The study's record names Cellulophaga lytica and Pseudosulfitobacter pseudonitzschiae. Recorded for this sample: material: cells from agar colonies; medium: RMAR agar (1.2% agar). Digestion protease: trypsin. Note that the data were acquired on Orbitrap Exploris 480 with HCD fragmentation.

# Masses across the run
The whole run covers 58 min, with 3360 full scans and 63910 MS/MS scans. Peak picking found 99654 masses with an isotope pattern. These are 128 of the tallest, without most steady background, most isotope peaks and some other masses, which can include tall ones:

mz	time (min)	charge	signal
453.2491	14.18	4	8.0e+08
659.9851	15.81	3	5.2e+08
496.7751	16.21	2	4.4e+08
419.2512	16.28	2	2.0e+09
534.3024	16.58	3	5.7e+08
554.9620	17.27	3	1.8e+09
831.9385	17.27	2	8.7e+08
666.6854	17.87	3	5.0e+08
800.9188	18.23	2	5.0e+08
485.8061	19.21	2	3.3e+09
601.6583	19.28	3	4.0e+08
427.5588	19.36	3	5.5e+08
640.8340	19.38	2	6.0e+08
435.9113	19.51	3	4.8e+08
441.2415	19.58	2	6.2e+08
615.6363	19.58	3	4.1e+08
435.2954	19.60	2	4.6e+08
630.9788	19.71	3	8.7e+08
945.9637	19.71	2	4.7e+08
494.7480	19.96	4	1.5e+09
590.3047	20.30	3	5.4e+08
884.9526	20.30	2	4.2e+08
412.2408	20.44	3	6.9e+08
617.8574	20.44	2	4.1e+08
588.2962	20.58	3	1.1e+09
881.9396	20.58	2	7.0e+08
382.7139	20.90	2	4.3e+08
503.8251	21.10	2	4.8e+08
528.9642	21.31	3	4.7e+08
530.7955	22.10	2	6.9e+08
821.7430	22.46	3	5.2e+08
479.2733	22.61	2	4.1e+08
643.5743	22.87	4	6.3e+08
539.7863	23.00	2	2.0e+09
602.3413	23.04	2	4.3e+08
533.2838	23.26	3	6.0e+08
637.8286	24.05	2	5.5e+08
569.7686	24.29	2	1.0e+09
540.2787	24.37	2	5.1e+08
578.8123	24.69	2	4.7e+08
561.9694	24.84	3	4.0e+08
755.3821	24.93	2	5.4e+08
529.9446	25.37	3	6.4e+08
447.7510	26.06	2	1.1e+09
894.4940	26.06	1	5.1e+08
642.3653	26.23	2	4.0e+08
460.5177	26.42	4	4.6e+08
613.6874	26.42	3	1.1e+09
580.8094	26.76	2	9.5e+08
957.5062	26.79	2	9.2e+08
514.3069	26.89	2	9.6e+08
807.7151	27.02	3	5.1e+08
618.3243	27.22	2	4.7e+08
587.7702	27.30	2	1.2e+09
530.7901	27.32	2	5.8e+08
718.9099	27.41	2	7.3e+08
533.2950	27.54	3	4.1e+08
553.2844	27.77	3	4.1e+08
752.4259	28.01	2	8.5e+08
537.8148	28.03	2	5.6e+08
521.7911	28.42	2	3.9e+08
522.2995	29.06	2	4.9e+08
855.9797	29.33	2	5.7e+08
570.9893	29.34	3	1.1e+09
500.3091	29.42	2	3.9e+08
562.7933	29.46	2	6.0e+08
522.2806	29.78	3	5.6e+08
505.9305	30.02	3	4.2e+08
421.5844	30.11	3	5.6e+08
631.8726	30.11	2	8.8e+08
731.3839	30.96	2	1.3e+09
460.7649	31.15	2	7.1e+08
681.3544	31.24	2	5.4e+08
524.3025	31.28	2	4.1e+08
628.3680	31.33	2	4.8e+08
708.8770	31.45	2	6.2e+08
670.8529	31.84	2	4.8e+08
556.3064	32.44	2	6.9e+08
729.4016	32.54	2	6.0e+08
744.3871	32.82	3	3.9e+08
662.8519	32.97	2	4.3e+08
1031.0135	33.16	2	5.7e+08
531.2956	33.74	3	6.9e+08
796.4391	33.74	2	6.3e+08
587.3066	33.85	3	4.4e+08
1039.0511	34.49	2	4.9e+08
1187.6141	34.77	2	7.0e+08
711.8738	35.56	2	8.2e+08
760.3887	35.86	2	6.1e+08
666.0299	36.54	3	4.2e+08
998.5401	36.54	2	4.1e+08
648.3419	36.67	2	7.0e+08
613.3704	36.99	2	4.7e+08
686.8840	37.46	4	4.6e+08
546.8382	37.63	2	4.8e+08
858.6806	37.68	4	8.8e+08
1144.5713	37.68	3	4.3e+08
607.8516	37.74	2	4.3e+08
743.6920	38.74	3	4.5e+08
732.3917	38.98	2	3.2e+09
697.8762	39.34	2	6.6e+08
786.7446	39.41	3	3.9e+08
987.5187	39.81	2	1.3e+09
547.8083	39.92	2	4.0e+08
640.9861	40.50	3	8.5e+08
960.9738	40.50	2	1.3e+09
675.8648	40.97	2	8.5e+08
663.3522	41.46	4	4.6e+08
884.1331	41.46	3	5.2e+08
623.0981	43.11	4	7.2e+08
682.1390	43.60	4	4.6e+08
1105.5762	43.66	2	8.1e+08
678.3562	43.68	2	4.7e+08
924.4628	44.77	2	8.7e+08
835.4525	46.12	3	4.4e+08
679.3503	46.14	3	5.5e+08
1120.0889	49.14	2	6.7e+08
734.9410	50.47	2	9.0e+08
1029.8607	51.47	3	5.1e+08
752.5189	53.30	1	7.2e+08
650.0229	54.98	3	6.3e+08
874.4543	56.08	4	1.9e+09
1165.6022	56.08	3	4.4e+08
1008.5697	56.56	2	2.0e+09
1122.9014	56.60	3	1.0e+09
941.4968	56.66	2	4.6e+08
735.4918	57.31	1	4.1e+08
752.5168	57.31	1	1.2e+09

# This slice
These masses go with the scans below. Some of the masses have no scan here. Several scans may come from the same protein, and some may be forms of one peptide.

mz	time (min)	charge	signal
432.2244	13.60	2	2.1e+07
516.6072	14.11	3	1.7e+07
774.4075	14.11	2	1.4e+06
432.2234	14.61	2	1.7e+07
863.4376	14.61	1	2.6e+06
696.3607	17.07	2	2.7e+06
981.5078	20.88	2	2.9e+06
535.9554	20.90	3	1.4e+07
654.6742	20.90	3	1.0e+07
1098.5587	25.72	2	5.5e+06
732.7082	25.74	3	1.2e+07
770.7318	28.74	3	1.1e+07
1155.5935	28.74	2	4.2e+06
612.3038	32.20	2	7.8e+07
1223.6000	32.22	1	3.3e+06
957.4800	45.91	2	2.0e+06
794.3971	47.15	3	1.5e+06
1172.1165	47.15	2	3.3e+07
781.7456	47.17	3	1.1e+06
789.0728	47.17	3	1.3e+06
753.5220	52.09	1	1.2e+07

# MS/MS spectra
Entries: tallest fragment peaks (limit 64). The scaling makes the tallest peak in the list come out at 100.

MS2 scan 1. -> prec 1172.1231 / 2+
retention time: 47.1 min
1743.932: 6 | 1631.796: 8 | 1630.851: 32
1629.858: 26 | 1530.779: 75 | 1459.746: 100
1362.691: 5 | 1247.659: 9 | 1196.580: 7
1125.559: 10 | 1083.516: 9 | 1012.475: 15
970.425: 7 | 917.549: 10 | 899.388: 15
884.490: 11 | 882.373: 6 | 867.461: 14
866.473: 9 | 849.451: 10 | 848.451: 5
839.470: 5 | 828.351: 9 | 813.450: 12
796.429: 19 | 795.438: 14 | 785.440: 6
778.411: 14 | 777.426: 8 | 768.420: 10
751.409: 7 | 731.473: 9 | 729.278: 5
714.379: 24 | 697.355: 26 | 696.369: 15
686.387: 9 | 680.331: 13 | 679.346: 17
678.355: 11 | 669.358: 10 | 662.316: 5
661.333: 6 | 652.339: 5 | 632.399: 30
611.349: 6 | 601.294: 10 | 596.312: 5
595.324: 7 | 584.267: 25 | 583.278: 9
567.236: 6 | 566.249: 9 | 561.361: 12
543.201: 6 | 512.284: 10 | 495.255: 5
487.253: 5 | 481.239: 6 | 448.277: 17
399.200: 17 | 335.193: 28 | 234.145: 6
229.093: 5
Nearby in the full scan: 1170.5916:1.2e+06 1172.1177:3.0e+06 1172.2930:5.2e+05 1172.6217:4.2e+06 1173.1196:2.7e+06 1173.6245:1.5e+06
Call: TTLGNNLVAPDTNDWVALITSK (probable)
From: Carbohydrate binding family 6 (Celly_3114, F0RDX6)
Ion assignments:
1743.932: 6 (n/a) | 1631.796: 8 (n/a) | 1630.851: 32 (y15 isotope)
1629.858: 26 (y15) | 1530.779: 75 (y14) | 1459.746: 100 (y13)
1362.691: 5 (y12) | 1247.659: 9 (y11) | 1196.580: 7 (n/a)
1125.559: 10 (n/a) | 1083.516: 9 (n/a) | 1012.475: 15 (n/a)
970.425: 7 (n/a) | 917.549: 10 (y8) | 899.388: 15 (n/a)
884.490: 11 (b9) | 882.373: 6 (n/a) | 867.461: 14 (b9-17)
866.473: 9 (b9-18) | 849.451: 10 (n/a) | 848.451: 5 (n/a)
839.470: 5 (n/a) | 828.351: 9 (n/a) | 813.450: 12 (b8)
796.429: 19 (b8-17) | 795.438: 14 (b8-18) | 785.440: 6 (n/a)
778.411: 14 (n/a) | 777.426: 8 (n/a) | 768.420: 10 (n/a)
751.409: 7 (n/a) | 731.473: 9 (y7) | 729.278: 5 (n/a)
714.379: 24 (b7) | 697.355: 26 (b7-17) | 696.369: 15 (b7-18)
686.387: 9 (a7) | 680.331: 13 (n/a) | 679.346: 17 (n/a)
678.355: 11 (n/a) | 669.358: 10 (n/a) | 662.316: 5 (n/a)
661.333: 6 (n/a) | 652.339: 5 (n/a) | 632.399: 30 (y6)
611.349: 6 (n/a) | 601.294: 10 (b6) | 596.312: 5 (n/a)
595.324: 7 (n/a) | 584.267: 25 (b6-17) | 583.278: 9 (b6-18)
567.236: 6 (n/a) | 566.249: 9 (n/a) | 561.361: 12 (y5)
543.201: 6 (int PDTND) | 512.284: 10 (n/a) | 495.255: 5 (n/a)
487.253: 5 (b5) | 481.239: 6 (n/a) | 448.277: 17 (y4)
399.200: 17 (int LGNN) | 335.193: 28 (y3) | 234.145: 6 (y2)
229.093: 5 (int NN)

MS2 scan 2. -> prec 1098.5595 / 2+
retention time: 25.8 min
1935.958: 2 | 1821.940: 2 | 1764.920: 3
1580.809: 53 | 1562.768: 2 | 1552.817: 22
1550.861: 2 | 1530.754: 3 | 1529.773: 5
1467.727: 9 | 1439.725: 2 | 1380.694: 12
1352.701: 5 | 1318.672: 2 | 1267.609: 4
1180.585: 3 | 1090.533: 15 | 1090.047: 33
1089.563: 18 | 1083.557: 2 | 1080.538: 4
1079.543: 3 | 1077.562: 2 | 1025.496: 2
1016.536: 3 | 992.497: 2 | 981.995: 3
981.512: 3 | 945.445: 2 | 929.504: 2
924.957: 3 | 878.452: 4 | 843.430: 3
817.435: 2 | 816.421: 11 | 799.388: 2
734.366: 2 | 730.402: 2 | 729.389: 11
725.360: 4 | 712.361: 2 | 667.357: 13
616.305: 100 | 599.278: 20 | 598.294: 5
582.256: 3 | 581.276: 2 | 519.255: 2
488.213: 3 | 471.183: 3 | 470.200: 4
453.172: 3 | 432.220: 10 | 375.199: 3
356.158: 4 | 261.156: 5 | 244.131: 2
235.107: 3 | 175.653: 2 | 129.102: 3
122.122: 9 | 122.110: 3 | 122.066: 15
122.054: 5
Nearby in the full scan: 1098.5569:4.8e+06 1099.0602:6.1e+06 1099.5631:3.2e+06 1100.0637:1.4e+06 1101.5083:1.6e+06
Call: YAIYRPNGGSTSLSLPSGNNK (confident)
From: Carbohydrate binding family 6 (Celly_3114, F0RDX6)
Ion assignments:
1935.958: 2 (b19) | 1821.940: 2 (n/a) | 1764.920: 3 (n/a)
1580.809: 53 (b15) | 1562.768: 2 (n/a) | 1552.817: 22 (a15)
1550.861: 2 (n/a) | 1530.754: 3 (n/a) | 1529.773: 5 (n/a)
1467.727: 9 (b14) | 1439.725: 2 (a14) | 1380.694: 12 (b13)
1352.701: 5 (a13) | 1318.672: 2 (y14) | 1267.609: 4 (b12)
1180.585: 3 (b11) | 1090.533: 15 (n/a) | 1090.047: 33 (p-17(2+))
1089.563: 18 (n/a) | 1083.557: 2 (n/a) | 1080.538: 4 (n/a)
1079.543: 3 (n/a) | 1077.562: 2 (n/a) | 1025.496: 2 (b20(2+))
1016.536: 3 (y10) | 992.497: 2 (b9) | 981.995: 3 (n/a)
981.512: 3 (y19(2+)) | 945.445: 2 (n/a) | 929.504: 2 (y9)
924.957: 3 (y18(2+)) | 878.452: 4 (b7) | 843.430: 3 (y17(2+))
817.435: 2 (n/a) | 816.421: 11 (y8) | 799.388: 2 (y8-17)
734.366: 2 (b14(2+)) | 730.402: 2 (n/a) | 729.389: 11 (y7)
725.360: 4 (b14-18(2+)) | 712.361: 2 (y7-17) | 667.357: 13 (b5)
616.305: 100 (y6) | 599.278: 20 (y6-17) | 598.294: 5 (y6-18)
582.256: 3 (n/a) | 581.276: 2 (n/a) | 519.255: 2 (y5)
488.213: 3 (n/a) | 471.183: 3 (n/a) | 470.200: 4 (int PSGNN)
453.172: 3 (n/a) | 432.220: 10 (y4) | 375.199: 3 (y3)
356.158: 4 (int PSGN) | 261.156: 5 (y2) | 244.131: 2 (y2-17)
235.107: 3 (b2) | 175.653: 2 (n/a) | 129.102: 3 (y1-18)
122.122: 9 (n/a) | 122.110: 3 (n/a) | 122.066: 15 (n/a)
122.054: 5 (n/a)

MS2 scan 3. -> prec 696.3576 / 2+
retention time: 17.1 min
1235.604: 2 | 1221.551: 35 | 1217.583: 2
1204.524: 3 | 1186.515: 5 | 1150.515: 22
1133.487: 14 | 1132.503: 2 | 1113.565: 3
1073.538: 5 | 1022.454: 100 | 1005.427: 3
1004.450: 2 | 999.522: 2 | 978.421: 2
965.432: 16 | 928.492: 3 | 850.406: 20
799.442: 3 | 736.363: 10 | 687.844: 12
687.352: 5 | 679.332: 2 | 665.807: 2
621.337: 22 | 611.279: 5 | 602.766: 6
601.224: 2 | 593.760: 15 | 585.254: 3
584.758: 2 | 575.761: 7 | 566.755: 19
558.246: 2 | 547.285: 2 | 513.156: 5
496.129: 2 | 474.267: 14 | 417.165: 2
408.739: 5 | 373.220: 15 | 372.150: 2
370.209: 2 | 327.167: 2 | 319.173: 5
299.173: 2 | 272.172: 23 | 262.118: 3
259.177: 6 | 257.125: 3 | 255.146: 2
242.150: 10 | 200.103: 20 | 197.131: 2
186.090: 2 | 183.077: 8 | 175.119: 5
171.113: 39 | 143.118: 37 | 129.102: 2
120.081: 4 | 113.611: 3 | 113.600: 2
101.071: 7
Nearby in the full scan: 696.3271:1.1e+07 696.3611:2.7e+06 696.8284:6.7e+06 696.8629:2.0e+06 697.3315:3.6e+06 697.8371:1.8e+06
Call: FNNAELRVESGR (probable)
From: Carbohydrate binding family 6 (Celly_3114, F0RDX6)
Ion assignments:
1235.604: 2 (n/a) | 1221.551: 35 (n/a) | 1217.583: 2 (b11)
1204.524: 3 (n/a) | 1186.515: 5 (n/a) | 1150.515: 22 (n/a)
1133.487: 14 (n/a) | 1132.503: 2 (n/a) | 1113.565: 3 (y10-17)
1073.538: 5 (b9) | 1022.454: 100 (n/a) | 1005.427: 3 (n/a)
1004.450: 2 (n/a) | 999.522: 2 (y9-17) | 978.421: 2 (n/a)
965.432: 16 (n/a) | 928.492: 3 (y8-17) | 850.406: 20 (n/a)
799.442: 3 (y7-17) | 736.363: 10 (n/a) | 687.844: 12 (p-17(2+))
687.352: 5 (p-18(2+)) | 679.332: 2 (n/a) | 665.807: 2 (n/a)
621.337: 22 (n/a) | 611.279: 5 (n/a) | 602.766: 6 (n/a)
601.224: 2 (n/a) | 593.760: 15 (n/a) | 585.254: 3 (n/a)
584.758: 2 (n/a) | 575.761: 7 (n/a) | 566.755: 19 (n/a)
558.246: 2 (n/a) | 547.285: 2 (y5) | 513.156: 5 (n/a)
496.129: 2 (n/a) | 474.267: 14 (n/a) | 417.165: 2 (n/a)
408.739: 5 (y7(2+)) | 373.220: 15 (n/a) | 372.150: 2 (n/a)
370.209: 2 (n/a) | 327.167: 2 (n/a) | 319.173: 5 (y3)
299.173: 2 (n/a) | 272.172: 23 (n/a) | 262.118: 3 (b2)
259.177: 6 (n/a) | 257.125: 3 (n/a) | 255.146: 2 (n/a)
242.150: 10 (n/a) | 200.103: 20 (n/a) | 197.131: 2 (n/a)
186.090: 2 (n/a) | 183.077: 8 (n/a) | 175.119: 5 (y1)
171.113: 39 (n/a) | 143.118: 37 (n/a) | 129.102: 2 (n/a)
120.081: 4 (imm. F) | 113.611: 3 (n/a) | 113.600: 2 (n/a)
101.071: 7 (n/a)
Probably co-isolated: AVAQGDNDFTTPR, 2+, precursor 696.33. Ions: b2 171.113, b3 242.150, y2 272.172, b4 370.209, y3 373.220, y4 474.267, y5 621.337, y6 736.363, y7 850.406, y8 965.432, y9 1022.454, y10 1150.515, y11 1221.551

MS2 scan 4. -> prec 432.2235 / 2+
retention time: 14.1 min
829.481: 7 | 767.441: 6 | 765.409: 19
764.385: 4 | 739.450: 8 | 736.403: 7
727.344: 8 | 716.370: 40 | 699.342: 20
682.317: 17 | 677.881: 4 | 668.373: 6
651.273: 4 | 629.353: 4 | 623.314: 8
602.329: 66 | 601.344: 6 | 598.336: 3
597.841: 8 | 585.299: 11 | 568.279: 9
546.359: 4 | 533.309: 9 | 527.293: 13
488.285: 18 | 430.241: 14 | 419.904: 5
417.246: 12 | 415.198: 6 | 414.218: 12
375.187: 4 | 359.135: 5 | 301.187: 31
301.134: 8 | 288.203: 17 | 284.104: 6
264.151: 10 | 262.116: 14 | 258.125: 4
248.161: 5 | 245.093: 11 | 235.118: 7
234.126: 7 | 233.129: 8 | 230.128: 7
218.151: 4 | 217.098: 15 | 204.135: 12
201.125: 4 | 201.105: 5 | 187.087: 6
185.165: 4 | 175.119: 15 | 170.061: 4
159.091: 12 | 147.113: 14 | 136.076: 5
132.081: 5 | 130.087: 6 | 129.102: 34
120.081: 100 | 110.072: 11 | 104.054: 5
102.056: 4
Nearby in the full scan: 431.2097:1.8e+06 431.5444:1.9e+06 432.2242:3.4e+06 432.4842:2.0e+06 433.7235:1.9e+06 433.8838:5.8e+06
Call: FNNAELR (confident)
From: Carbohydrate binding family 6 (Celly_3114, F0RDX6)
Ion assignments:
829.481: 7 (n/a) | 767.441: 6 (n/a) | 765.409: 19 (n/a)
764.385: 4 (n/a) | 739.450: 8 (n/a) | 736.403: 7 (n/a)
727.344: 8 (n/a) | 716.370: 40 (y6) | 699.342: 20 (y6-17)
682.317: 17 (n/a) | 677.881: 4 (n/a) | 668.373: 6 (n/a)
651.273: 4 (n/a) | 629.353: 4 (n/a) | 623.314: 8 (n/a)
602.329: 66 (y5) | 601.344: 6 (n/a) | 598.336: 3 (n/a)
597.841: 8 (n/a) | 585.299: 11 (y5-17) | 568.279: 9 (n/a)
546.359: 4 (n/a) | 533.309: 9 (n/a) | 527.293: 13 (n/a)
488.285: 18 (y4) | 430.241: 14 (n/a) | 419.904: 5 (n/a)
417.246: 12 (y3) | 415.198: 6 (n/a) | 414.218: 12 (n/a)
375.187: 4 (n/a) | 359.135: 5 (b3-17) | 301.187: 31 (n/a)
301.134: 8 (n/a) | 288.203: 17 (y2) | 284.104: 6 (n/a)
264.151: 10 (n/a) | 262.116: 14 (b2) | 258.125: 4 (n/a)
248.161: 5 (n/a) | 245.093: 11 (b2-17) | 235.118: 7 (n/a)
234.126: 7 (a2) | 233.129: 8 (n/a) | 230.128: 7 (n/a)
218.151: 4 (n/a) | 217.098: 15 (n/a) | 204.135: 12 (n/a)
201.125: 4 (n/a) | 201.105: 5 (n/a) | 187.087: 6 (n/a)
185.165: 4 (n/a) | 175.119: 15 (y1) | 170.061: 4 (n/a)
159.091: 12 (n/a) | 147.113: 14 (n/a) | 136.076: 5 (n/a)
132.081: 5 (n/a) | 130.087: 6 (n/a) | 129.102: 34 (n/a)
120.081: 100 (imm. F) | 110.072: 11 (n/a) | 104.054: 5 (n/a)
102.056: 4 (imm. E)

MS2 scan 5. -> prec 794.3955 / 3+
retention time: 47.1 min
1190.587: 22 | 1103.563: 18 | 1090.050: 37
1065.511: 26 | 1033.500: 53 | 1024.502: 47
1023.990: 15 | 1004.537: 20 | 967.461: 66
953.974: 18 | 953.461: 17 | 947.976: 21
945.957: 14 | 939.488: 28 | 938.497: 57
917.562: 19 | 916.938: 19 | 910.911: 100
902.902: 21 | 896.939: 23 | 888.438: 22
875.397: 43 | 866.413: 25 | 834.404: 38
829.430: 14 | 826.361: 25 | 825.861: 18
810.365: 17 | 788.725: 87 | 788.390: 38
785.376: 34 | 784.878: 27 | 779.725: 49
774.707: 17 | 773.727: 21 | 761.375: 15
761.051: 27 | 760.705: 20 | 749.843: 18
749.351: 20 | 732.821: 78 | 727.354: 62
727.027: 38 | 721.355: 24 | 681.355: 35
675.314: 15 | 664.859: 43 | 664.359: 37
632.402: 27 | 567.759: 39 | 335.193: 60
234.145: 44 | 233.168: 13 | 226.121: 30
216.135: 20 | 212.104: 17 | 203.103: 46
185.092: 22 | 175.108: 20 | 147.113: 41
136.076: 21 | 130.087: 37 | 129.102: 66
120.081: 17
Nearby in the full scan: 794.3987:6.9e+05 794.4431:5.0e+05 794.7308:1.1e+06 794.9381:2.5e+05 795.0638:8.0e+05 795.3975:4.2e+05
Compared with scan 1, the neutral mass is about 37.93 Da heavier. Recurring here: that scan's y2, y3 and y6.
Call: TTLGNNLVAPDTNDWVALITSK plus a calcium ion in place of two protons (+37.947 Da), site not determined (probable)
From: Carbohydrate binding family 6 (Celly_3114, F0RDX6)
Ion assignments:
1190.587: 22 (n/a) | 1103.563: 18 (n/a) | 1090.050: 37 (y20(2+))
1065.511: 26 (n/a) | 1033.500: 53 (y19(2+)) | 1024.502: 47 (y19-18(2+))
1023.990: 15 (n/a) | 1004.537: 20 (n/a) | 967.461: 66 (n/a)
953.974: 18 (n/a) | 953.461: 17 (n/a) | 947.976: 21 (y17(2+))
945.957: 14 (n/a) | 939.488: 28 (n/a) | 938.497: 57 (n/a)
917.562: 19 (n/a) | 916.938: 19 (n/a) | 910.911: 100 (n/a)
902.902: 21 (n/a) | 896.939: 23 (n/a) | 888.438: 22 (n/a)
875.397: 43 (n/a) | 866.413: 25 (n/a) | 834.404: 38 (y15(2+))
829.430: 14 (n/a) | 826.361: 25 (n/a) | 825.861: 18 (n/a)
810.365: 17 (n/a) | 788.725: 87 (p-17(3+)) | 788.390: 38 (p-18(3+))
785.376: 34 (y14(2+) isotope) | 784.878: 27 (y14(2+)) | 779.725: 49 (n/a)
774.707: 17 (n/a) | 773.727: 21 (n/a) | 761.375: 15 (n/a)
761.051: 27 (n/a) | 760.705: 20 (n/a) | 749.843: 18 (n/a)
749.351: 20 (y13(2+)) | 732.821: 78 (n/a) | 727.354: 62 (n/a)
727.027: 38 (y20(3+)) | 721.355: 24 (n/a) | 681.355: 35 (n/a)
675.314: 15 (n/a) | 664.859: 43 (n/a) | 664.359: 37 (n/a)
632.402: 27 (y6) | 567.759: 39 (n/a) | 335.193: 60 (y3)
234.145: 44 (y2) | 233.168: 13 (n/a) | 226.121: 30 (n/a)
216.135: 20 (y2-18) | 212.104: 17 (n/a) | 203.103: 46 (b2)
185.092: 22 (b2-18) | 175.108: 20 (a2) | 147.113: 41 (y1)
136.076: 21 (n/a) | 130.087: 37 (y1-17) | 129.102: 66 (y1-18)
120.081: 17 (n/a)

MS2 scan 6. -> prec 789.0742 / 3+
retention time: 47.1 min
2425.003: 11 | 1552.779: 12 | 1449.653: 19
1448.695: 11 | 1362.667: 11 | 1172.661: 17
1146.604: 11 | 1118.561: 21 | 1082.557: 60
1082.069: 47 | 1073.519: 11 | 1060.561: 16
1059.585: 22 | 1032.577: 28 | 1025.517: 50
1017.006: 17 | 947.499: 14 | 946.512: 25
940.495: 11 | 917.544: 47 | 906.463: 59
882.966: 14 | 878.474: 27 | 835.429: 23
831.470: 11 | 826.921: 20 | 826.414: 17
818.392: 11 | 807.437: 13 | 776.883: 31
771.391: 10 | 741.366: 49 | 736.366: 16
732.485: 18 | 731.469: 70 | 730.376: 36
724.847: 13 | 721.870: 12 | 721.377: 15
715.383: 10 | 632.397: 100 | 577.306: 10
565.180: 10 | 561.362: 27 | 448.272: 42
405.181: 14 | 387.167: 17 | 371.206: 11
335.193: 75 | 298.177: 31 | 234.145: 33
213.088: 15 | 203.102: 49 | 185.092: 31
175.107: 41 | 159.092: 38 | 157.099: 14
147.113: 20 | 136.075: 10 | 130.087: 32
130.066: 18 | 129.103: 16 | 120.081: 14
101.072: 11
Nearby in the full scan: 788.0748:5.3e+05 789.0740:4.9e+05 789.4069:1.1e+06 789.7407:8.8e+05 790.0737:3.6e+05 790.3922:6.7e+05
Call: none found

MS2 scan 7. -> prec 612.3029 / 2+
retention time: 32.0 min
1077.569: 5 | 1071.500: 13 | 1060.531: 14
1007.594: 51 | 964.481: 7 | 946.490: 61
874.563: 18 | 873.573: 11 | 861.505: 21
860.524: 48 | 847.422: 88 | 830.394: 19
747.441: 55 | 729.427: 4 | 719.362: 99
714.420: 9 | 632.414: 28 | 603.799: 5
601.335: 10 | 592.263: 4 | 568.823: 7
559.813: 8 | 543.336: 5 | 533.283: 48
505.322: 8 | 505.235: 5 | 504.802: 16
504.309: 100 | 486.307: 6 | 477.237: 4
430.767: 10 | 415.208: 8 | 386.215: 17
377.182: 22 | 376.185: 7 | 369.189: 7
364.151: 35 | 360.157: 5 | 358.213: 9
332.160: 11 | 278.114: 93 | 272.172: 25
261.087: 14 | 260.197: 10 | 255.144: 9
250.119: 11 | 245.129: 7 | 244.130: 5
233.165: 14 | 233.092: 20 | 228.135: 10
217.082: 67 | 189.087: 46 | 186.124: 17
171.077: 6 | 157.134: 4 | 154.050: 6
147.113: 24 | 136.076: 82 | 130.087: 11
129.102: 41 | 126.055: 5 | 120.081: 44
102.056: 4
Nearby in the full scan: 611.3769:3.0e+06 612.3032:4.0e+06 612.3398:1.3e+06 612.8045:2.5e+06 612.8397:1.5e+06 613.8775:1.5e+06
Call: YNVQWFNPR (confident)
From: Carbohydrate binding family 6 (Celly_3114, F0RDX6)
Ion assignments:
1077.569: 5 (n/a) | 1071.500: 13 (n/a) | 1060.531: 14 (y8)
1007.594: 51 (n/a) | 964.481: 7 (n/a) | 946.490: 61 (y7)
874.563: 18 (n/a) | 873.573: 11 (n/a) | 861.505: 21 (n/a)
860.524: 48 (n/a) | 847.422: 88 (y6) | 830.394: 19 (y6-17)
747.441: 55 (n/a) | 729.427: 4 (n/a) | 719.362: 99 (y5)
714.420: 9 (n/a) | 632.414: 28 (n/a) | 603.799: 5 (n/a)
601.335: 10 (n/a) | 592.263: 4 (n/a) | 568.823: 7 (n/a)
559.813: 8 (n/a) | 543.336: 5 (n/a) | 533.283: 48 (y4)
505.322: 8 (n/a) | 505.235: 5 (b4) | 504.802: 16 (n/a)
504.309: 100 (n/a) | 486.307: 6 (n/a) | 477.237: 4 (n/a)
430.767: 10 (n/a) | 415.208: 8 (n/a) | 386.215: 17 (y3)
377.182: 22 (b3) | 376.185: 7 (n/a) | 369.189: 7 (y3-17)
364.151: 35 (n/a) | 360.157: 5 (b3-17) | 358.213: 9 (n/a)
332.160: 11 (n/a) | 278.114: 93 (b2) | 272.172: 25 (y2)
261.087: 14 (b2-17) | 260.197: 10 (n/a) | 255.144: 9 (y2-17)
250.119: 11 (a2) | 245.129: 7 (n/a) | 244.130: 5 (n/a)
233.165: 14 (n/a) | 233.092: 20 (n/a) | 228.135: 10 (int VQ)
217.082: 67 (n/a) | 189.087: 46 (n/a) | 186.124: 17 (n/a)
171.077: 6 (n/a) | 157.134: 4 (n/a) | 154.050: 6 (n/a)
147.113: 24 (n/a) | 136.076: 82 (imm. Y) | 130.087: 11 (n/a)
129.102: 41 (n/a) | 126.055: 5 (n/a) | 120.081: 44 (imm. F)
102.056: 4 (n/a)

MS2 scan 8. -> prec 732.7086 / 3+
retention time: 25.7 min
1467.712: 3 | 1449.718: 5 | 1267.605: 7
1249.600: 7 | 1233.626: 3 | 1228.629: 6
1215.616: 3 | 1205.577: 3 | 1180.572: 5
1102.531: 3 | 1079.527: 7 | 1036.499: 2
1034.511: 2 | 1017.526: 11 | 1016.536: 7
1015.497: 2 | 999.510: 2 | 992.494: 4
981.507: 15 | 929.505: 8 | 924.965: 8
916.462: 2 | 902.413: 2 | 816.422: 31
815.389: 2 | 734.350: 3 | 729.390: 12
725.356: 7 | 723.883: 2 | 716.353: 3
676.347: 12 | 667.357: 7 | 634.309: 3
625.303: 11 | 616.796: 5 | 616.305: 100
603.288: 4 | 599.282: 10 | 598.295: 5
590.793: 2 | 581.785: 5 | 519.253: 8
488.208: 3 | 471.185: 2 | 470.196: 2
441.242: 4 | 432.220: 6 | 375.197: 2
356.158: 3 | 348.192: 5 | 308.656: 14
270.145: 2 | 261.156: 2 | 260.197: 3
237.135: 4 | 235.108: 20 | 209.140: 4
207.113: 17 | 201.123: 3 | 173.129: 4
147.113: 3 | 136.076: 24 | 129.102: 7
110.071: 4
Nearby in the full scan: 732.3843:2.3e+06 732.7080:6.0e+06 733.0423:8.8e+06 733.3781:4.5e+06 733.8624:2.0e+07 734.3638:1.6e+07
Same neutral mass as scan 2, in a different charge state and at about the same time. Recurring here: that scan's y5, y6, y7, y8, y9, y10, y18(2+) and y19(2+).
Call: YAIYRPNGGSTSLSLPSGNNK (confident)
From: Carbohydrate binding family 6 (Celly_3114, F0RDX6)
Ion assignments:
1467.712: 3 (b14) | 1449.718: 5 (b14-18) | 1267.605: 7 (b12)
1249.600: 7 (b12-18) | 1233.626: 3 (n/a) | 1228.629: 6 (n/a)
1215.616: 3 (n/a) | 1205.577: 3 (n/a) | 1180.572: 5 (b11)
1102.531: 3 (n/a) | 1079.527: 7 (b10) | 1036.499: 2 (n/a)
1034.511: 2 (n/a) | 1017.526: 11 (n/a) | 1016.536: 7 (y10)
1015.497: 2 (n/a) | 999.510: 2 (y10-17) | 992.494: 4 (b9)
981.507: 15 (y19(2+)) | 929.505: 8 (y9) | 924.965: 8 (y18(2+))
916.462: 2 (n/a) | 902.413: 2 (n/a) | 816.422: 31 (y8)
815.389: 2 (n/a) | 734.350: 3 (n/a) | 729.390: 12 (y7)
725.356: 7 (b14-18(2+)) | 723.883: 2 (n/a) | 716.353: 3 (n/a)
676.347: 12 (n/a) | 667.357: 7 (b5) | 634.309: 3 (b12(2+))
625.303: 11 (b12-18(2+)) | 616.796: 5 (n/a) | 616.305: 100 (y6)
603.288: 4 (n/a) | 599.282: 10 (y6-17) | 598.295: 5 (y6-18)
590.793: 2 (b11(2+)) | 581.785: 5 (b11-18(2+)) | 519.253: 8 (y5)
488.208: 3 (n/a) | 471.185: 2 (n/a) | 470.196: 2 (n/a)
441.242: 4 (n/a) | 432.220: 6 (y4) | 375.197: 2 (y3)
356.158: 3 (int PSGN) | 348.192: 5 (b3) | 308.656: 14 (y6(2+))
270.145: 2 (n/a) | 261.156: 2 (y2) | 260.197: 3 (n/a)
237.135: 4 (n/a) | 235.108: 20 (b2) | 209.140: 4 (n/a)
207.113: 17 (a2) | 201.123: 3 (int SL) | 173.129: 4 (int SL-28)
147.113: 3 (y1) | 136.076: 24 (imm. Y) | 129.102: 7 (y1-18)
110.071: 4 (n/a)

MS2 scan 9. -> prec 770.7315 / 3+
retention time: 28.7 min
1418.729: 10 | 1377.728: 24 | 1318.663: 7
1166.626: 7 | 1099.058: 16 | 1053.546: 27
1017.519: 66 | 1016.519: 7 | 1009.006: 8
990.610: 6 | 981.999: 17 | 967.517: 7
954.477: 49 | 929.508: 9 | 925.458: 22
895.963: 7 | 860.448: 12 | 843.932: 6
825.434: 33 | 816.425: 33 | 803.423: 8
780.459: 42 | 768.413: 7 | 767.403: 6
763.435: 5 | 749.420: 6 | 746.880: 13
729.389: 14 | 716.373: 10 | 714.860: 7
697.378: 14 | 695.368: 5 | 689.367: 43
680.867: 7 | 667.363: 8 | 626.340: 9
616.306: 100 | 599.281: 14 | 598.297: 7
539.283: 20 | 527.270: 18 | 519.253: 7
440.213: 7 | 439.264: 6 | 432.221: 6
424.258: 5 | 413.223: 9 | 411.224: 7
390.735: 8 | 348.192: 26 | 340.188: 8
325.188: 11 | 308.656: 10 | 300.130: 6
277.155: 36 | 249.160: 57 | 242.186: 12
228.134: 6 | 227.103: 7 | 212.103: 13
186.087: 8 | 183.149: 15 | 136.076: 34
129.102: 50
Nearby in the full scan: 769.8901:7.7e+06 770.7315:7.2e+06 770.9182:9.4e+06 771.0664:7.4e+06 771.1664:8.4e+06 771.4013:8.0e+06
Compared with scan 2, this peptide measures about 114.07 Da heavier. Recurring here: that scan's y4, y5, y6, y7, y8, y9 and y14. Shifted by that mass, divided by the ion's charge: scan 2's y18(2+) to 981.999 (y19(2+) here).
Call: IYAIYRPN[Deamidated]GGSTSLSLPSGNNK (probable)
From: Carbohydrate binding family 6 (Celly_3114, F0RDX6)
Ion assignments:
1418.729: 10 (n/a) | 1377.728: 24 (n/a) | 1318.663: 7 (y14)
1166.626: 7 (n/a) | 1099.058: 16 (y21(2+)) | 1053.546: 27 (n/a)
1017.519: 66 (y20(2+)) | 1016.519: 7 (n/a) | 1009.006: 8 (y20-17(2+))
990.610: 6 (n/a) | 981.999: 17 (y19(2+)) | 967.517: 7 (n/a)
954.477: 49 (n/a) | 929.508: 9 (y9) | 925.458: 22 (y18(2+))
895.963: 7 (n/a) | 860.448: 12 (n/a) | 843.932: 6 (y17(2+))
825.434: 33 (n/a) | 816.425: 33 (y8) | 803.423: 8 (n/a)
780.459: 42 (n/a) | 768.413: 7 (n/a) | 767.403: 6 (n/a)
763.435: 5 (n/a) | 749.420: 6 (n/a) | 746.880: 13 (n/a)
729.389: 14 (y7) | 716.373: 10 (n/a) | 714.860: 7 (n/a)
697.378: 14 (n/a) | 695.368: 5 (n/a) | 689.367: 43 (n/a)
680.867: 7 (n/a) | 667.363: 8 (n/a) | 626.340: 9 (n/a)
616.306: 100 (y6) | 599.281: 14 (y6-17) | 598.297: 7 (y6-18)
539.283: 20 (n/a) | 527.270: 18 (n/a) | 519.253: 7 (y5)
440.213: 7 (n/a) | 439.264: 6 (n/a) | 432.221: 6 (y4)
424.258: 5 (n/a) | 413.223: 9 (n/a) | 411.224: 7 (n/a)
390.735: 8 (n/a) | 348.192: 26 (b3) | 340.188: 8 (n/a)
325.188: 11 (n/a) | 308.656: 10 (y6(2+)) | 300.130: 6 (n/a)
277.155: 36 (b2) | 249.160: 57 (a2) | 242.186: 12 (n/a)
228.134: 6 (n/a) | 227.103: 7 (n/a) | 212.103: 13 (n/a)
186.087: 8 (n/a) | 183.149: 15 (n/a) | 136.076: 34 (imm. Y)
129.102: 50 (y1-18)

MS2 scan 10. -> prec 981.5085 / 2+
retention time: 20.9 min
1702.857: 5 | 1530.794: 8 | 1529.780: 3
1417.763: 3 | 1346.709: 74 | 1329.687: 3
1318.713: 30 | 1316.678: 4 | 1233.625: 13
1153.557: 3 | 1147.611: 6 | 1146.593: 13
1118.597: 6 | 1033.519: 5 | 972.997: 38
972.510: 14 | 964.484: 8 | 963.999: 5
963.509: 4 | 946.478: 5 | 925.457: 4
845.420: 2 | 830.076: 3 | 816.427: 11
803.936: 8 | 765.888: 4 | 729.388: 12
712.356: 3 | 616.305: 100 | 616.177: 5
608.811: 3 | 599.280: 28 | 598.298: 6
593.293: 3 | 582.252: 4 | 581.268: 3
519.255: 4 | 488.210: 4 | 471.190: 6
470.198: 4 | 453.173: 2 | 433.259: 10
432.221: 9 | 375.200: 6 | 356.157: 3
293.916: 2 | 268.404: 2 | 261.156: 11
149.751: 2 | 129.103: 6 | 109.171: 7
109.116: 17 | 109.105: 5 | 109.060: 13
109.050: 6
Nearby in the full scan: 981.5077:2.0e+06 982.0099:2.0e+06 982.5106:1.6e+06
Relative to scan 8, the neutral mass is about 234.10 Da lighter. The peaks in common include that scan's y2, y3, y4, y5, y6, y7 and y8. Shifted by that mass: scan 8's b5 to 433.259 (b3 here), b10 to 845.420 (b8 here), b11 to 946.478 (b9 here), b12 to 1033.519 (b10 here), b14 to 1233.625 (b12 here).
Call: IYRPNGGSTSLSLPSGNNK (confident)
From: Carbohydrate binding family 6 (Celly_3114, F0RDX6)
Ion assignments:
1702.857: 5 (n/a) | 1530.794: 8 (b15) | 1529.780: 3 (y16)
1417.763: 3 (n/a) | 1346.709: 74 (b13) | 1329.687: 3 (b13-17)
1318.713: 30 (a13) | 1316.678: 4 (n/a) | 1233.625: 13 (b12)
1153.557: 3 (n/a) | 1147.611: 6 (n/a) | 1146.593: 13 (b11)
1118.597: 6 (a11) | 1033.519: 5 (b10) | 972.997: 38 (p-17(2+))
972.510: 14 (p-18(2+)) | 964.484: 8 (n/a) | 963.999: 5 (n/a)
963.509: 4 (n/a) | 946.478: 5 (b9) | 925.457: 4 (n/a)
845.420: 2 (b8) | 830.076: 3 (n/a) | 816.427: 11 (y8)
803.936: 8 (n/a) | 765.888: 4 (n/a) | 729.388: 12 (y7)
712.356: 3 (y7-17) | 616.305: 100 (y6) | 616.177: 5 (n/a)
608.811: 3 (b12-17(2+)) | 599.280: 28 (y6-17) | 598.298: 6 (y6-18)
593.293: 3 (n/a) | 582.252: 4 (n/a) | 581.268: 3 (n/a)
519.255: 4 (y5) | 488.210: 4 (n/a) | 471.190: 6 (n/a)
470.198: 4 (int PSGNN) | 453.173: 2 (n/a) | 433.259: 10 (b3)
432.221: 9 (y4) | 375.200: 6 (y3) | 356.157: 3 (int PSGN)
293.916: 2 (n/a) | 268.404: 2 (n/a) | 261.156: 11 (y2)
149.751: 2 (n/a) | 129.103: 6 (y1-18) | 109.171: 7 (n/a)
109.116: 17 (n/a) | 109.105: 5 (n/a) | 109.060: 13 (n/a)
109.050: 6 (n/a)

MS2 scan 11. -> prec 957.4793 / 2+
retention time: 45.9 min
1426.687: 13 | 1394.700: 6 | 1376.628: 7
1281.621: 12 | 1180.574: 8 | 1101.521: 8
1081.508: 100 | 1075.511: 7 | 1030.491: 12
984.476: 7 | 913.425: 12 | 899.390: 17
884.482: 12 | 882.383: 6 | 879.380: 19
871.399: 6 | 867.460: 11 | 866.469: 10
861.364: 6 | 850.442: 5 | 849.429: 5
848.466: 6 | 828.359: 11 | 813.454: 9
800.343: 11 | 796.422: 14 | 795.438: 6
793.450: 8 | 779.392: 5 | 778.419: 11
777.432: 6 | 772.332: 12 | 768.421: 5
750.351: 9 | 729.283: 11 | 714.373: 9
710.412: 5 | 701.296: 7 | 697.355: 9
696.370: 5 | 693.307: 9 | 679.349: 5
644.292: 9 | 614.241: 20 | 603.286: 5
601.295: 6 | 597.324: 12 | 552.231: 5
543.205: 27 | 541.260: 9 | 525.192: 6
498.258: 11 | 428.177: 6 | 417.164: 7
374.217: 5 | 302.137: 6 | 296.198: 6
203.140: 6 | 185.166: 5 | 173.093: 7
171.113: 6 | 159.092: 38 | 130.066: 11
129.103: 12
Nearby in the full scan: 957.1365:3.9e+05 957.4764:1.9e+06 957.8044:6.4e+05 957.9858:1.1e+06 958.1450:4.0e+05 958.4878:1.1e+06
Compared with scan 1, this peptide measures about 429.29 Da lighter. Recurring here: that scan's b6, b7, b8 and b9.
Call: TTLGNNLVAPDTNDWVAL (probable)
From: Carbohydrate binding family 6 (Celly_3114, F0RDX6)
Ion assignments:
1426.687: 13 (b14) | 1394.700: 6 (n/a) | 1376.628: 7 (n/a)
1281.621: 12 (n/a) | 1180.574: 8 (b12-17) | 1101.521: 8 (y10)
1081.508: 100 (n/a) | 1075.511: 7 (n/a) | 1030.491: 12 (y9)
984.476: 7 (n/a) | 913.425: 12 (n/a) | 899.390: 17 (n/a)
884.482: 12 (b9) | 882.383: 6 (n/a) | 879.380: 19 (n/a)
871.399: 6 (n/a) | 867.460: 11 (b9-17) | 866.469: 10 (b9-18)
861.364: 6 (n/a) | 850.442: 5 (n/a) | 849.429: 5 (n/a)
848.466: 6 (n/a) | 828.359: 11 (n/a) | 813.454: 9 (b8)
800.343: 11 (n/a) | 796.422: 14 (b8-17) | 795.438: 6 (b8-18)
793.450: 8 (n/a) | 779.392: 5 (n/a) | 778.419: 11 (n/a)
777.432: 6 (n/a) | 772.332: 12 (n/a) | 768.421: 5 (n/a)
750.351: 9 (n/a) | 729.283: 11 (int PDTNDW) | 714.373: 9 (b7)
710.412: 5 (n/a) | 701.296: 7 (n/a) | 697.355: 9 (b7-17)
696.370: 5 (b7-18) | 693.307: 9 (n/a) | 679.349: 5 (n/a)
644.292: 9 (n/a) | 614.241: 20 (n/a) | 603.286: 5 (n/a)
601.295: 6 (b6) | 597.324: 12 (n/a) | 552.231: 5 (n/a)
543.205: 27 (int PDTND) | 541.260: 9 (n/a) | 525.192: 6 (n/a)
498.258: 11 (n/a) | 428.177: 6 (int PDTN) | 417.164: 7 (n/a)
374.217: 5 (n/a) | 302.137: 6 (n/a) | 296.198: 6 (n/a)
203.140: 6 (y2) | 185.166: 5 (n/a) | 173.093: 7 (n/a)
171.113: 6 (n/a) | 159.092: 38 (imm. W) | 130.066: 11 (n/a)
129.103: 12 (n/a)

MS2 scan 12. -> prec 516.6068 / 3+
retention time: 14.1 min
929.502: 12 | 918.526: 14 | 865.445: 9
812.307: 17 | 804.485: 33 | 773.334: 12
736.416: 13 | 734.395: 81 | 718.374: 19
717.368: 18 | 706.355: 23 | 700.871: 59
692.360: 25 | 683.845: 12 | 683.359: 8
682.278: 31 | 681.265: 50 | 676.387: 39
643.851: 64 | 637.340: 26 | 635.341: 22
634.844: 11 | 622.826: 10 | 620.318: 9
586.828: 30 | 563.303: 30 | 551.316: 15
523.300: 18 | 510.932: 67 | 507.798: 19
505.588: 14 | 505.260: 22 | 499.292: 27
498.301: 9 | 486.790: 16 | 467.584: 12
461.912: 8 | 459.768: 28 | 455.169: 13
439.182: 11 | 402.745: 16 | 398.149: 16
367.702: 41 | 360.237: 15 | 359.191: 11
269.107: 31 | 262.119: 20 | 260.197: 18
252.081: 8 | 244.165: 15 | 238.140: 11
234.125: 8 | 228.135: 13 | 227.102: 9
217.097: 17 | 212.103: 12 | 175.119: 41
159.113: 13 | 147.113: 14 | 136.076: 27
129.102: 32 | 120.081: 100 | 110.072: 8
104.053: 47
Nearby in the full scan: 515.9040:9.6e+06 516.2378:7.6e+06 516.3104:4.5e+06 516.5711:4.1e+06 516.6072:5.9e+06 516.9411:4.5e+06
Against scan 3, the neutral mass is about 156.10 Da heavier. Shared peaks include that scan's b2 and y1. Shifted by that mass, divided by the ion's charge: scan 3's y7(2+) to 486.790 (y8(2+) here).
Call: FNNAELRVESGRR (confident)
From: Carbohydrate binding family 6 (Celly_3114, F0RDX6)
Ion assignments:
929.502: 12 (n/a) | 918.526: 14 (n/a) | 865.445: 9 (n/a)
812.307: 17 (n/a) | 804.485: 33 (n/a) | 773.334: 12 (n/a)
736.416: 13 (n/a) | 734.395: 81 (n/a) | 718.374: 19 (n/a)
717.368: 18 (n/a) | 706.355: 23 (n/a) | 700.871: 59 (y12(2+))
692.360: 25 (y12-17(2+)) | 683.845: 12 (n/a) | 683.359: 8 (n/a)
682.278: 31 (n/a) | 681.265: 50 (n/a) | 676.387: 39 (n/a)
643.851: 64 (y11(2+)) | 637.340: 26 (n/a) | 635.341: 22 (y11-17(2+))
634.844: 11 (y11-18(2+)) | 622.826: 10 (n/a) | 620.318: 9 (n/a)
586.828: 30 (y10(2+)) | 563.303: 30 (n/a) | 551.316: 15 (y9(2+))
523.300: 18 (n/a) | 510.932: 67 (p-17(3+)) | 507.798: 19 (n/a)
505.588: 14 (n/a) | 505.260: 22 (n/a) | 499.292: 27 (n/a)
498.301: 9 (int ELRV) | 486.790: 16 (y8(2+)) | 467.584: 12 (y12(3+))
461.912: 8 (n/a) | 459.768: 28 (n/a) | 455.169: 13 (n/a)
439.182: 11 (n/a) | 402.745: 16 (n/a) | 398.149: 16 (n/a)
367.702: 41 (n/a) | 360.237: 15 (n/a) | 359.191: 11 (n/a)
269.107: 31 (n/a) | 262.119: 20 (b2) | 260.197: 18 (n/a)
252.081: 8 (n/a) | 244.165: 15 (n/a) | 238.140: 11 (y4(2+))
234.125: 8 (a2) | 228.135: 13 (n/a) | 227.102: 9 (n/a)
217.097: 17 (n/a) | 212.103: 12 (n/a) | 175.119: 41 (y1)
159.113: 13 (n/a) | 147.113: 14 (n/a) | 136.076: 27 (n/a)
129.102: 32 (n/a) | 120.081: 100 (imm. F) | 110.072: 8 (n/a)
104.053: 47 (n/a)
Probably co-isolated: MHEGPEMPNYGKR, 3+, precursor 515.90. Ions: b2 269.107, y3 360.237, b3 398.149, b4 455.169, y4 523.300, y5 637.340, b6 681.265, y6 734.395, b7 812.307

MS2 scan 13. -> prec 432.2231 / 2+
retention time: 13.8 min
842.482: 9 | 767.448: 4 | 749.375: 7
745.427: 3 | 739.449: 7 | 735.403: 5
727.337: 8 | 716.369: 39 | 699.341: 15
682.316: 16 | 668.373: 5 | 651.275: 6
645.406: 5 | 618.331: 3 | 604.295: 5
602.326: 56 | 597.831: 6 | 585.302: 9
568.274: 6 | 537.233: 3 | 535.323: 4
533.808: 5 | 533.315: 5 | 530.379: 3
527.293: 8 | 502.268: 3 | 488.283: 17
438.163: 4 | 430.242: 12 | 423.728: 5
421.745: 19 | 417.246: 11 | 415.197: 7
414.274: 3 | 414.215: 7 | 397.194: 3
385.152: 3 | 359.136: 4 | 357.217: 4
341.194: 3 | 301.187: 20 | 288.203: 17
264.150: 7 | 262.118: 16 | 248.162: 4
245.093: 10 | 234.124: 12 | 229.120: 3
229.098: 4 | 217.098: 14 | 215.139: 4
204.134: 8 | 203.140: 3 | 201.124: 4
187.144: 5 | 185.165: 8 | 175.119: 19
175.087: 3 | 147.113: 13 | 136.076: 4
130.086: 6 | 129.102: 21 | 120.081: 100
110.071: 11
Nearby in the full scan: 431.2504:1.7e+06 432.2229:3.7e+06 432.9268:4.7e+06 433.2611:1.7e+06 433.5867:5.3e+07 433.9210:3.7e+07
Same precursor as scan 4 and at about the same time. The peaks in common include scan 4's b2, y1, y2, y3, y4, y5 and y6.
Call: FNNAELR (confident)
From: Carbohydrate binding family 6 (Celly_3114, F0RDX6)
Ion assignments:
842.482: 9 (n/a) | 767.448: 4 (n/a) | 749.375: 7 (n/a)
745.427: 3 (n/a) | 739.449: 7 (n/a) | 735.403: 5 (n/a)
727.337: 8 (n/a) | 716.369: 39 (y6) | 699.341: 15 (y6-17)
682.316: 16 (n/a) | 668.373: 5 (n/a) | 651.275: 6 (n/a)
645.406: 5 (n/a) | 618.331: 3 (n/a) | 604.295: 5 (n/a)
602.326: 56 (y5) | 597.831: 6 (n/a) | 585.302: 9 (y5-17)
568.274: 6 (n/a) | 537.233: 3 (n/a) | 535.323: 4 (n/a)
533.808: 5 (n/a) | 533.315: 5 (n/a) | 530.379: 3 (n/a)
527.293: 8 (n/a) | 502.268: 3 (n/a) | 488.283: 17 (y4)
438.163: 4 (n/a) | 430.242: 12 (n/a) | 423.728: 5 (n/a)
421.745: 19 (n/a) | 417.246: 11 (y3) | 415.197: 7 (n/a)
414.274: 3 (n/a) | 414.215: 7 (n/a) | 397.194: 3 (n/a)
385.152: 3 (n/a) | 359.136: 4 (b3-17) | 357.217: 4 (n/a)
341.194: 3 (n/a) | 301.187: 20 (n/a) | 288.203: 17 (y2)
264.150: 7 (n/a) | 262.118: 16 (b2) | 248.162: 4 (n/a)
245.093: 10 (b2-17) | 234.124: 12 (a2) | 229.120: 3 (n/a)
229.098: 4 (n/a) | 217.098: 14 (n/a) | 215.139: 4 (n/a)
204.134: 8 (n/a) | 203.140: 3 (n/a) | 201.124: 4 (n/a)
187.144: 5 (n/a) | 185.165: 8 (n/a) | 175.119: 19 (y1)
175.087: 3 (n/a) | 147.113: 13 (n/a) | 136.076: 4 (n/a)
130.086: 6 (n/a) | 129.102: 21 (n/a) | 120.081: 100 (imm. F)
110.071: 11 (n/a)

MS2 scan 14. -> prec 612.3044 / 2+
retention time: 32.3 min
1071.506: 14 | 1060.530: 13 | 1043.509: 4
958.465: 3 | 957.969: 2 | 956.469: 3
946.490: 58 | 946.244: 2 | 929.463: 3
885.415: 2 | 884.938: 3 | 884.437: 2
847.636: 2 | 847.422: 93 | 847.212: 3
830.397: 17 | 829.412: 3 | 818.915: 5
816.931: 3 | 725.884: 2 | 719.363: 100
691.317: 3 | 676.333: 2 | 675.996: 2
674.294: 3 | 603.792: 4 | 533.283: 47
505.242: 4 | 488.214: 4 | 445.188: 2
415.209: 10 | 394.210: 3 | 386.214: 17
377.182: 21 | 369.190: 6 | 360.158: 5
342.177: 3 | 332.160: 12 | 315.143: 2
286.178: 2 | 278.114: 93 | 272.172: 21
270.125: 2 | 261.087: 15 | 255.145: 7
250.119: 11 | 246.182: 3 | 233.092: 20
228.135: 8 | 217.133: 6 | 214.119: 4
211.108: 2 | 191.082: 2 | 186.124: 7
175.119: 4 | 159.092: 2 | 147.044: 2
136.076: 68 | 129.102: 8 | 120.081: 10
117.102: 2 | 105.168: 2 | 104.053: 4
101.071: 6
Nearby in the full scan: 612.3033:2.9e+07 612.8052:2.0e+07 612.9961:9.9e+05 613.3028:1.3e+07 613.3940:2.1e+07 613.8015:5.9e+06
The same precursor as scan 7 and at about the same time. Shared peaks include that scan's b4, y2, y3, y4, y5, y6, y7 and y8.
Call: YNVQWFNPR (confident)
From: Carbohydrate binding family 6 (Celly_3114, F0RDX6)
Ion assignments:
1071.506: 14 (n/a) | 1060.530: 13 (y8) | 1043.509: 4 (y8-17)
958.465: 3 (n/a) | 957.969: 2 (n/a) | 956.469: 3 (n/a)
946.490: 58 (y7) | 946.244: 2 (n/a) | 929.463: 3 (y7-17)
885.415: 2 (n/a) | 884.938: 3 (n/a) | 884.437: 2 (n/a)
847.636: 2 (n/a) | 847.422: 93 (y6) | 847.212: 3 (n/a)
830.397: 17 (y6-17) | 829.412: 3 (n/a) | 818.915: 5 (n/a)
816.931: 3 (n/a) | 725.884: 2 (n/a) | 719.363: 100 (y5)
691.317: 3 (b5) | 676.333: 2 (n/a) | 675.996: 2 (n/a)
674.294: 3 (b5-17) | 603.792: 4 (p-17(2+)) | 533.283: 47 (y4)
505.242: 4 (b4) | 488.214: 4 (b4-17) | 445.188: 2 (n/a)
415.209: 10 (n/a) | 394.210: 3 (n/a) | 386.214: 17 (y3)
377.182: 21 (b3) | 369.190: 6 (y3-17) | 360.158: 5 (b3-17)
342.177: 3 (int NVQ) | 332.160: 12 (n/a) | 315.143: 2 (int QW)
286.178: 2 (n/a) | 278.114: 93 (b2) | 272.172: 21 (y2)
270.125: 2 (n/a) | 261.087: 15 (b2-17) | 255.145: 7 (y2-17)
250.119: 11 (a2) | 246.182: 3 (n/a) | 233.092: 20 (n/a)
228.135: 8 (int VQ) | 217.133: 6 (n/a) | 214.119: 4 (int NV)
211.108: 2 (n/a) | 191.082: 2 (n/a) | 186.124: 7 (int NV-28)
175.119: 4 (y1) | 159.092: 2 (imm. W) | 147.044: 2 (n/a)
136.076: 68 (imm. Y) | 129.102: 8 (n/a) | 120.081: 10 (imm. F)
117.102: 2 (n/a) | 105.168: 2 (n/a) | 104.053: 4 (n/a)
101.071: 6 (imm. Q)

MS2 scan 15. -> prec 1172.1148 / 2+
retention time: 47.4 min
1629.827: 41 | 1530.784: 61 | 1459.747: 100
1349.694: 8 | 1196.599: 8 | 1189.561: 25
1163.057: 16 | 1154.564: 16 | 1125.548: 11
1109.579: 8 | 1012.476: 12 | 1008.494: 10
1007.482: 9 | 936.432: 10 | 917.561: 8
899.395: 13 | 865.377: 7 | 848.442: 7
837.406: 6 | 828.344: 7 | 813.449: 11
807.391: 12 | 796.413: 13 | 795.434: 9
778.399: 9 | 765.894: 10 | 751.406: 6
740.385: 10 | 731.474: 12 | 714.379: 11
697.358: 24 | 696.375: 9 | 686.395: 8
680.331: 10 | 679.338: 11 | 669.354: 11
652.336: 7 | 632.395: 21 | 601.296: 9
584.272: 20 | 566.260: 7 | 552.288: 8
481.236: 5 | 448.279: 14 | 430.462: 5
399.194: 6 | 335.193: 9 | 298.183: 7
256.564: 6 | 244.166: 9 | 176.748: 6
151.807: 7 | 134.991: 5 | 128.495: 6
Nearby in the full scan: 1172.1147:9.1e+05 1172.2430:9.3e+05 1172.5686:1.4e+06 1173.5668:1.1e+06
Same precursor as scan 1 and at about the same time. Shared peaks include that scan's b8, y3, y4, y6, y7, y8, y13 and y14.
Call: TTLGNNLVAPDTNDWVALITSK (probable)
From: Carbohydrate binding family 6 (Celly_3114, F0RDX6)
Ion assignments:
1629.827: 41 (n/a) | 1530.784: 61 (y14) | 1459.747: 100 (y13)
1349.694: 8 (n/a) | 1196.599: 8 (n/a) | 1189.561: 25 (n/a)
1163.057: 16 (n/a) | 1154.564: 16 (n/a) | 1125.548: 11 (n/a)
1109.579: 8 (n/a) | 1012.476: 12 (n/a) | 1008.494: 10 (n/a)
1007.482: 9 (n/a) | 936.432: 10 (n/a) | 917.561: 8 (y8)
899.395: 13 (n/a) | 865.377: 7 (n/a) | 848.442: 7 (n/a)
837.406: 6 (n/a) | 828.344: 7 (n/a) | 813.449: 11 (b8)
807.391: 12 (n/a) | 796.413: 13 (b8-17) | 795.434: 9 (b8-18)
778.399: 9 (n/a) | 765.894: 10 (y14(2+)) | 751.406: 6 (n/a)
740.385: 10 (n/a) | 731.474: 12 (y7) | 714.379: 11 (b7)
697.358: 24 (b7-17) | 696.375: 9 (b7-18) | 686.395: 8 (n/a)
680.331: 10 (n/a) | 679.338: 11 (n/a) | 669.354: 11 (n/a)
652.336: 7 (n/a) | 632.395: 21 (y6) | 601.296: 9 (b6)
584.272: 20 (b6-17) | 566.260: 7 (n/a) | 552.288: 8 (n/a)
481.236: 5 (n/a) | 448.279: 14 (y4) | 430.462: 5 (n/a)
399.194: 6 (n/a) | 335.193: 9 (y3) | 298.183: 7 (n/a)
256.564: 6 (n/a) | 244.166: 9 (n/a) | 176.748: 6 (n/a)
151.807: 7 (n/a) | 134.991: 5 (n/a) | 128.495: 6 (n/a)

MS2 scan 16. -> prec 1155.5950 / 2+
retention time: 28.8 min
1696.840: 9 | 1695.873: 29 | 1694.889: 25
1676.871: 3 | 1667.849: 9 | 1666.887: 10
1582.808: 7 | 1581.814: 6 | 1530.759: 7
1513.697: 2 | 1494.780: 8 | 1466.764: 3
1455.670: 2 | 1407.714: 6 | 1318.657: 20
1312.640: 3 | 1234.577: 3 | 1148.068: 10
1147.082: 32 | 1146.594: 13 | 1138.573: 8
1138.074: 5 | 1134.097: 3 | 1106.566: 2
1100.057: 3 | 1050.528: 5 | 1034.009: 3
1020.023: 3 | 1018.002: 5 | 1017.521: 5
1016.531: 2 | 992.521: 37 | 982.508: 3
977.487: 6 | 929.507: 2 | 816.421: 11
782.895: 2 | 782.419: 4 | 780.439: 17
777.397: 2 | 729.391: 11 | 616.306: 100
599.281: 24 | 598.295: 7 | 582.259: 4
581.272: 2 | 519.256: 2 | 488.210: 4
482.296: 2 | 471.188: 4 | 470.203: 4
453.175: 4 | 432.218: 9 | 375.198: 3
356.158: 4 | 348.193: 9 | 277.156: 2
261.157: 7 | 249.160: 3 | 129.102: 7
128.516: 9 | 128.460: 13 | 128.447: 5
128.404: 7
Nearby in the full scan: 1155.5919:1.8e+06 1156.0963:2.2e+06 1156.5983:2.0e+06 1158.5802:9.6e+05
The same neutral mass as scan 9, in a different charge state and at about the same time. Recurring here: scan 9's y4, y5, y6, y7, y8, y9, y14 and y20(2+).
Call: IYAIYRPN[Deamidated]GGSTSLSLPSGNNK (confident)
From: Carbohydrate binding family 6 (Celly_3114, F0RDX6)
Ion assignments:
1696.840: 9 (n/a) | 1695.873: 29 (n/a) | 1694.889: 25 (b16)
1676.871: 3 (b16-18) | 1667.849: 9 (n/a) | 1666.887: 10 (a16)
1582.808: 7 (b15 isotope) | 1581.814: 6 (b15) | 1530.759: 7 (y16)
1513.697: 2 (y16-17) | 1494.780: 8 (b14) | 1466.764: 3 (a14)
1455.670: 2 (n/a) | 1407.714: 6 (n/a) | 1318.657: 20 (y14)
1312.640: 3 (n/a) | 1234.577: 3 (n/a) | 1148.068: 10 (n/a)
1147.082: 32 (p-17(2+)) | 1146.594: 13 (p-18(2+)) | 1138.573: 8 (n/a)
1138.074: 5 (n/a) | 1134.097: 3 (n/a) | 1106.566: 2 (b10)
1100.057: 3 (n/a) | 1050.528: 5 (n/a) | 1034.009: 3 (n/a)
1020.023: 3 (n/a) | 1018.002: 5 (n/a) | 1017.521: 5 (y20(2+))
1016.531: 2 (y10) | 992.521: 37 (b8) | 982.508: 3 (n/a)
977.487: 6 (n/a) | 929.507: 2 (y9) | 816.421: 11 (y8)
782.895: 2 (b15-17(2+)) | 782.419: 4 (n/a) | 780.439: 17 (b6)
777.397: 2 (n/a) | 729.391: 11 (y7) | 616.306: 100 (y6)
599.281: 24 (y6-17) | 598.295: 7 (y6-18) | 582.259: 4 (n/a)
581.272: 2 (n/a) | 519.256: 2 (y5) | 488.210: 4 (n/a)
482.296: 2 (n/a) | 471.188: 4 (n/a) | 470.203: 4 (int PSGNN)
453.175: 4 (n/a) | 432.218: 9 (y4) | 375.198: 3 (y3)
356.158: 4 (int PSGN) | 348.193: 9 (b3) | 277.156: 2 (b2)
261.157: 7 (y2) | 249.160: 3 (a2) | 129.102: 7 (y1-18)
128.516: 9 (n/a) | 128.460: 13 (n/a) | 128.447: 5 (n/a)
128.404: 7 (n/a)

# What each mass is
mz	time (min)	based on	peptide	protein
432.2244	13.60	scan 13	FNNAELR	Carbohydrate binding family 6 (F0RDX6)
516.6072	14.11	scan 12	FNNAELRVESGRR	Carbohydrate binding family 6 (F0RDX6)
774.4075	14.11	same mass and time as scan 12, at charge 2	FNNAELRVESGRR	Carbohydrate binding family 6 (F0RDX6)
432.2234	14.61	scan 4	FNNAELR	Carbohydrate binding family 6 (F0RDX6)
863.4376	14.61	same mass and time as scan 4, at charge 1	FNNAELR	Carbohydrate binding family 6 (F0RDX6)
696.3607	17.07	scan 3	FNNAELRVESGR	Carbohydrate binding family 6 (F0RDX6)
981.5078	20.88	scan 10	IYRPNGGSTSLSLPSGNNK	Carbohydrate binding family 6 (F0RDX6)
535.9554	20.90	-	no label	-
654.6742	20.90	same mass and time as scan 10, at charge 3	IYRPNGGSTSLSLPSGNNK	Carbohydrate binding family 6 (F0RDX6)
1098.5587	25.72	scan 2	YAIYRPNGGSTSLSLPSGNNK	Carbohydrate binding family 6 (F0RDX6)
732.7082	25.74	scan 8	YAIYRPNGGSTSLSLPSGNNK	Carbohydrate binding family 6 (F0RDX6)
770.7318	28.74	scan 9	IYAIYRPN[Deamidated]GGSTSLSLPSGNNK	Carbohydrate binding family 6 (F0RDX6)
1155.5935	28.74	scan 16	IYAIYRPN[Deamidated]GGSTSLSLPSGNNK	Carbohydrate binding family 6 (F0RDX6)
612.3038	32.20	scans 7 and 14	YNVQWFNPR	Carbohydrate binding family 6 (F0RDX6)
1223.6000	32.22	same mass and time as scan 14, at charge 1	YNVQWFNPR	Carbohydrate binding family 6 (F0RDX6)
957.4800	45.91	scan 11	TTLGNNLVAPDTNDWVAL	Carbohydrate binding family 6 (F0RDX6)
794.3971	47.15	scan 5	TTLGNNLVAPDTNDWVALITSK with a calcium ion in place of two protons (+37.947 Da) (unlocalised)	Carbohydrate binding family 6 (F0RDX6)
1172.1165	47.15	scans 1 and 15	TTLGNNLVAPDTNDWVALITSK	Carbohydrate binding family 6 (F0RDX6)
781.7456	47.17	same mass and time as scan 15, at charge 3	TTLGNNLVAPDTNDWVALITSK	Carbohydrate binding family 6 (F0RDX6)
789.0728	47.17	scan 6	no label	-
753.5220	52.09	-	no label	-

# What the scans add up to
- Scans 1, 2, 3, 4, 5, 7, 8, 9, 10, 11, 12, 13, 14, 15 and 16: 9 peptides of Carbohydrate binding family 6 (Celly_3114, F0RDX6). These scans cover residues 578-608, 617-638 and 666-678 of its 1233 residues.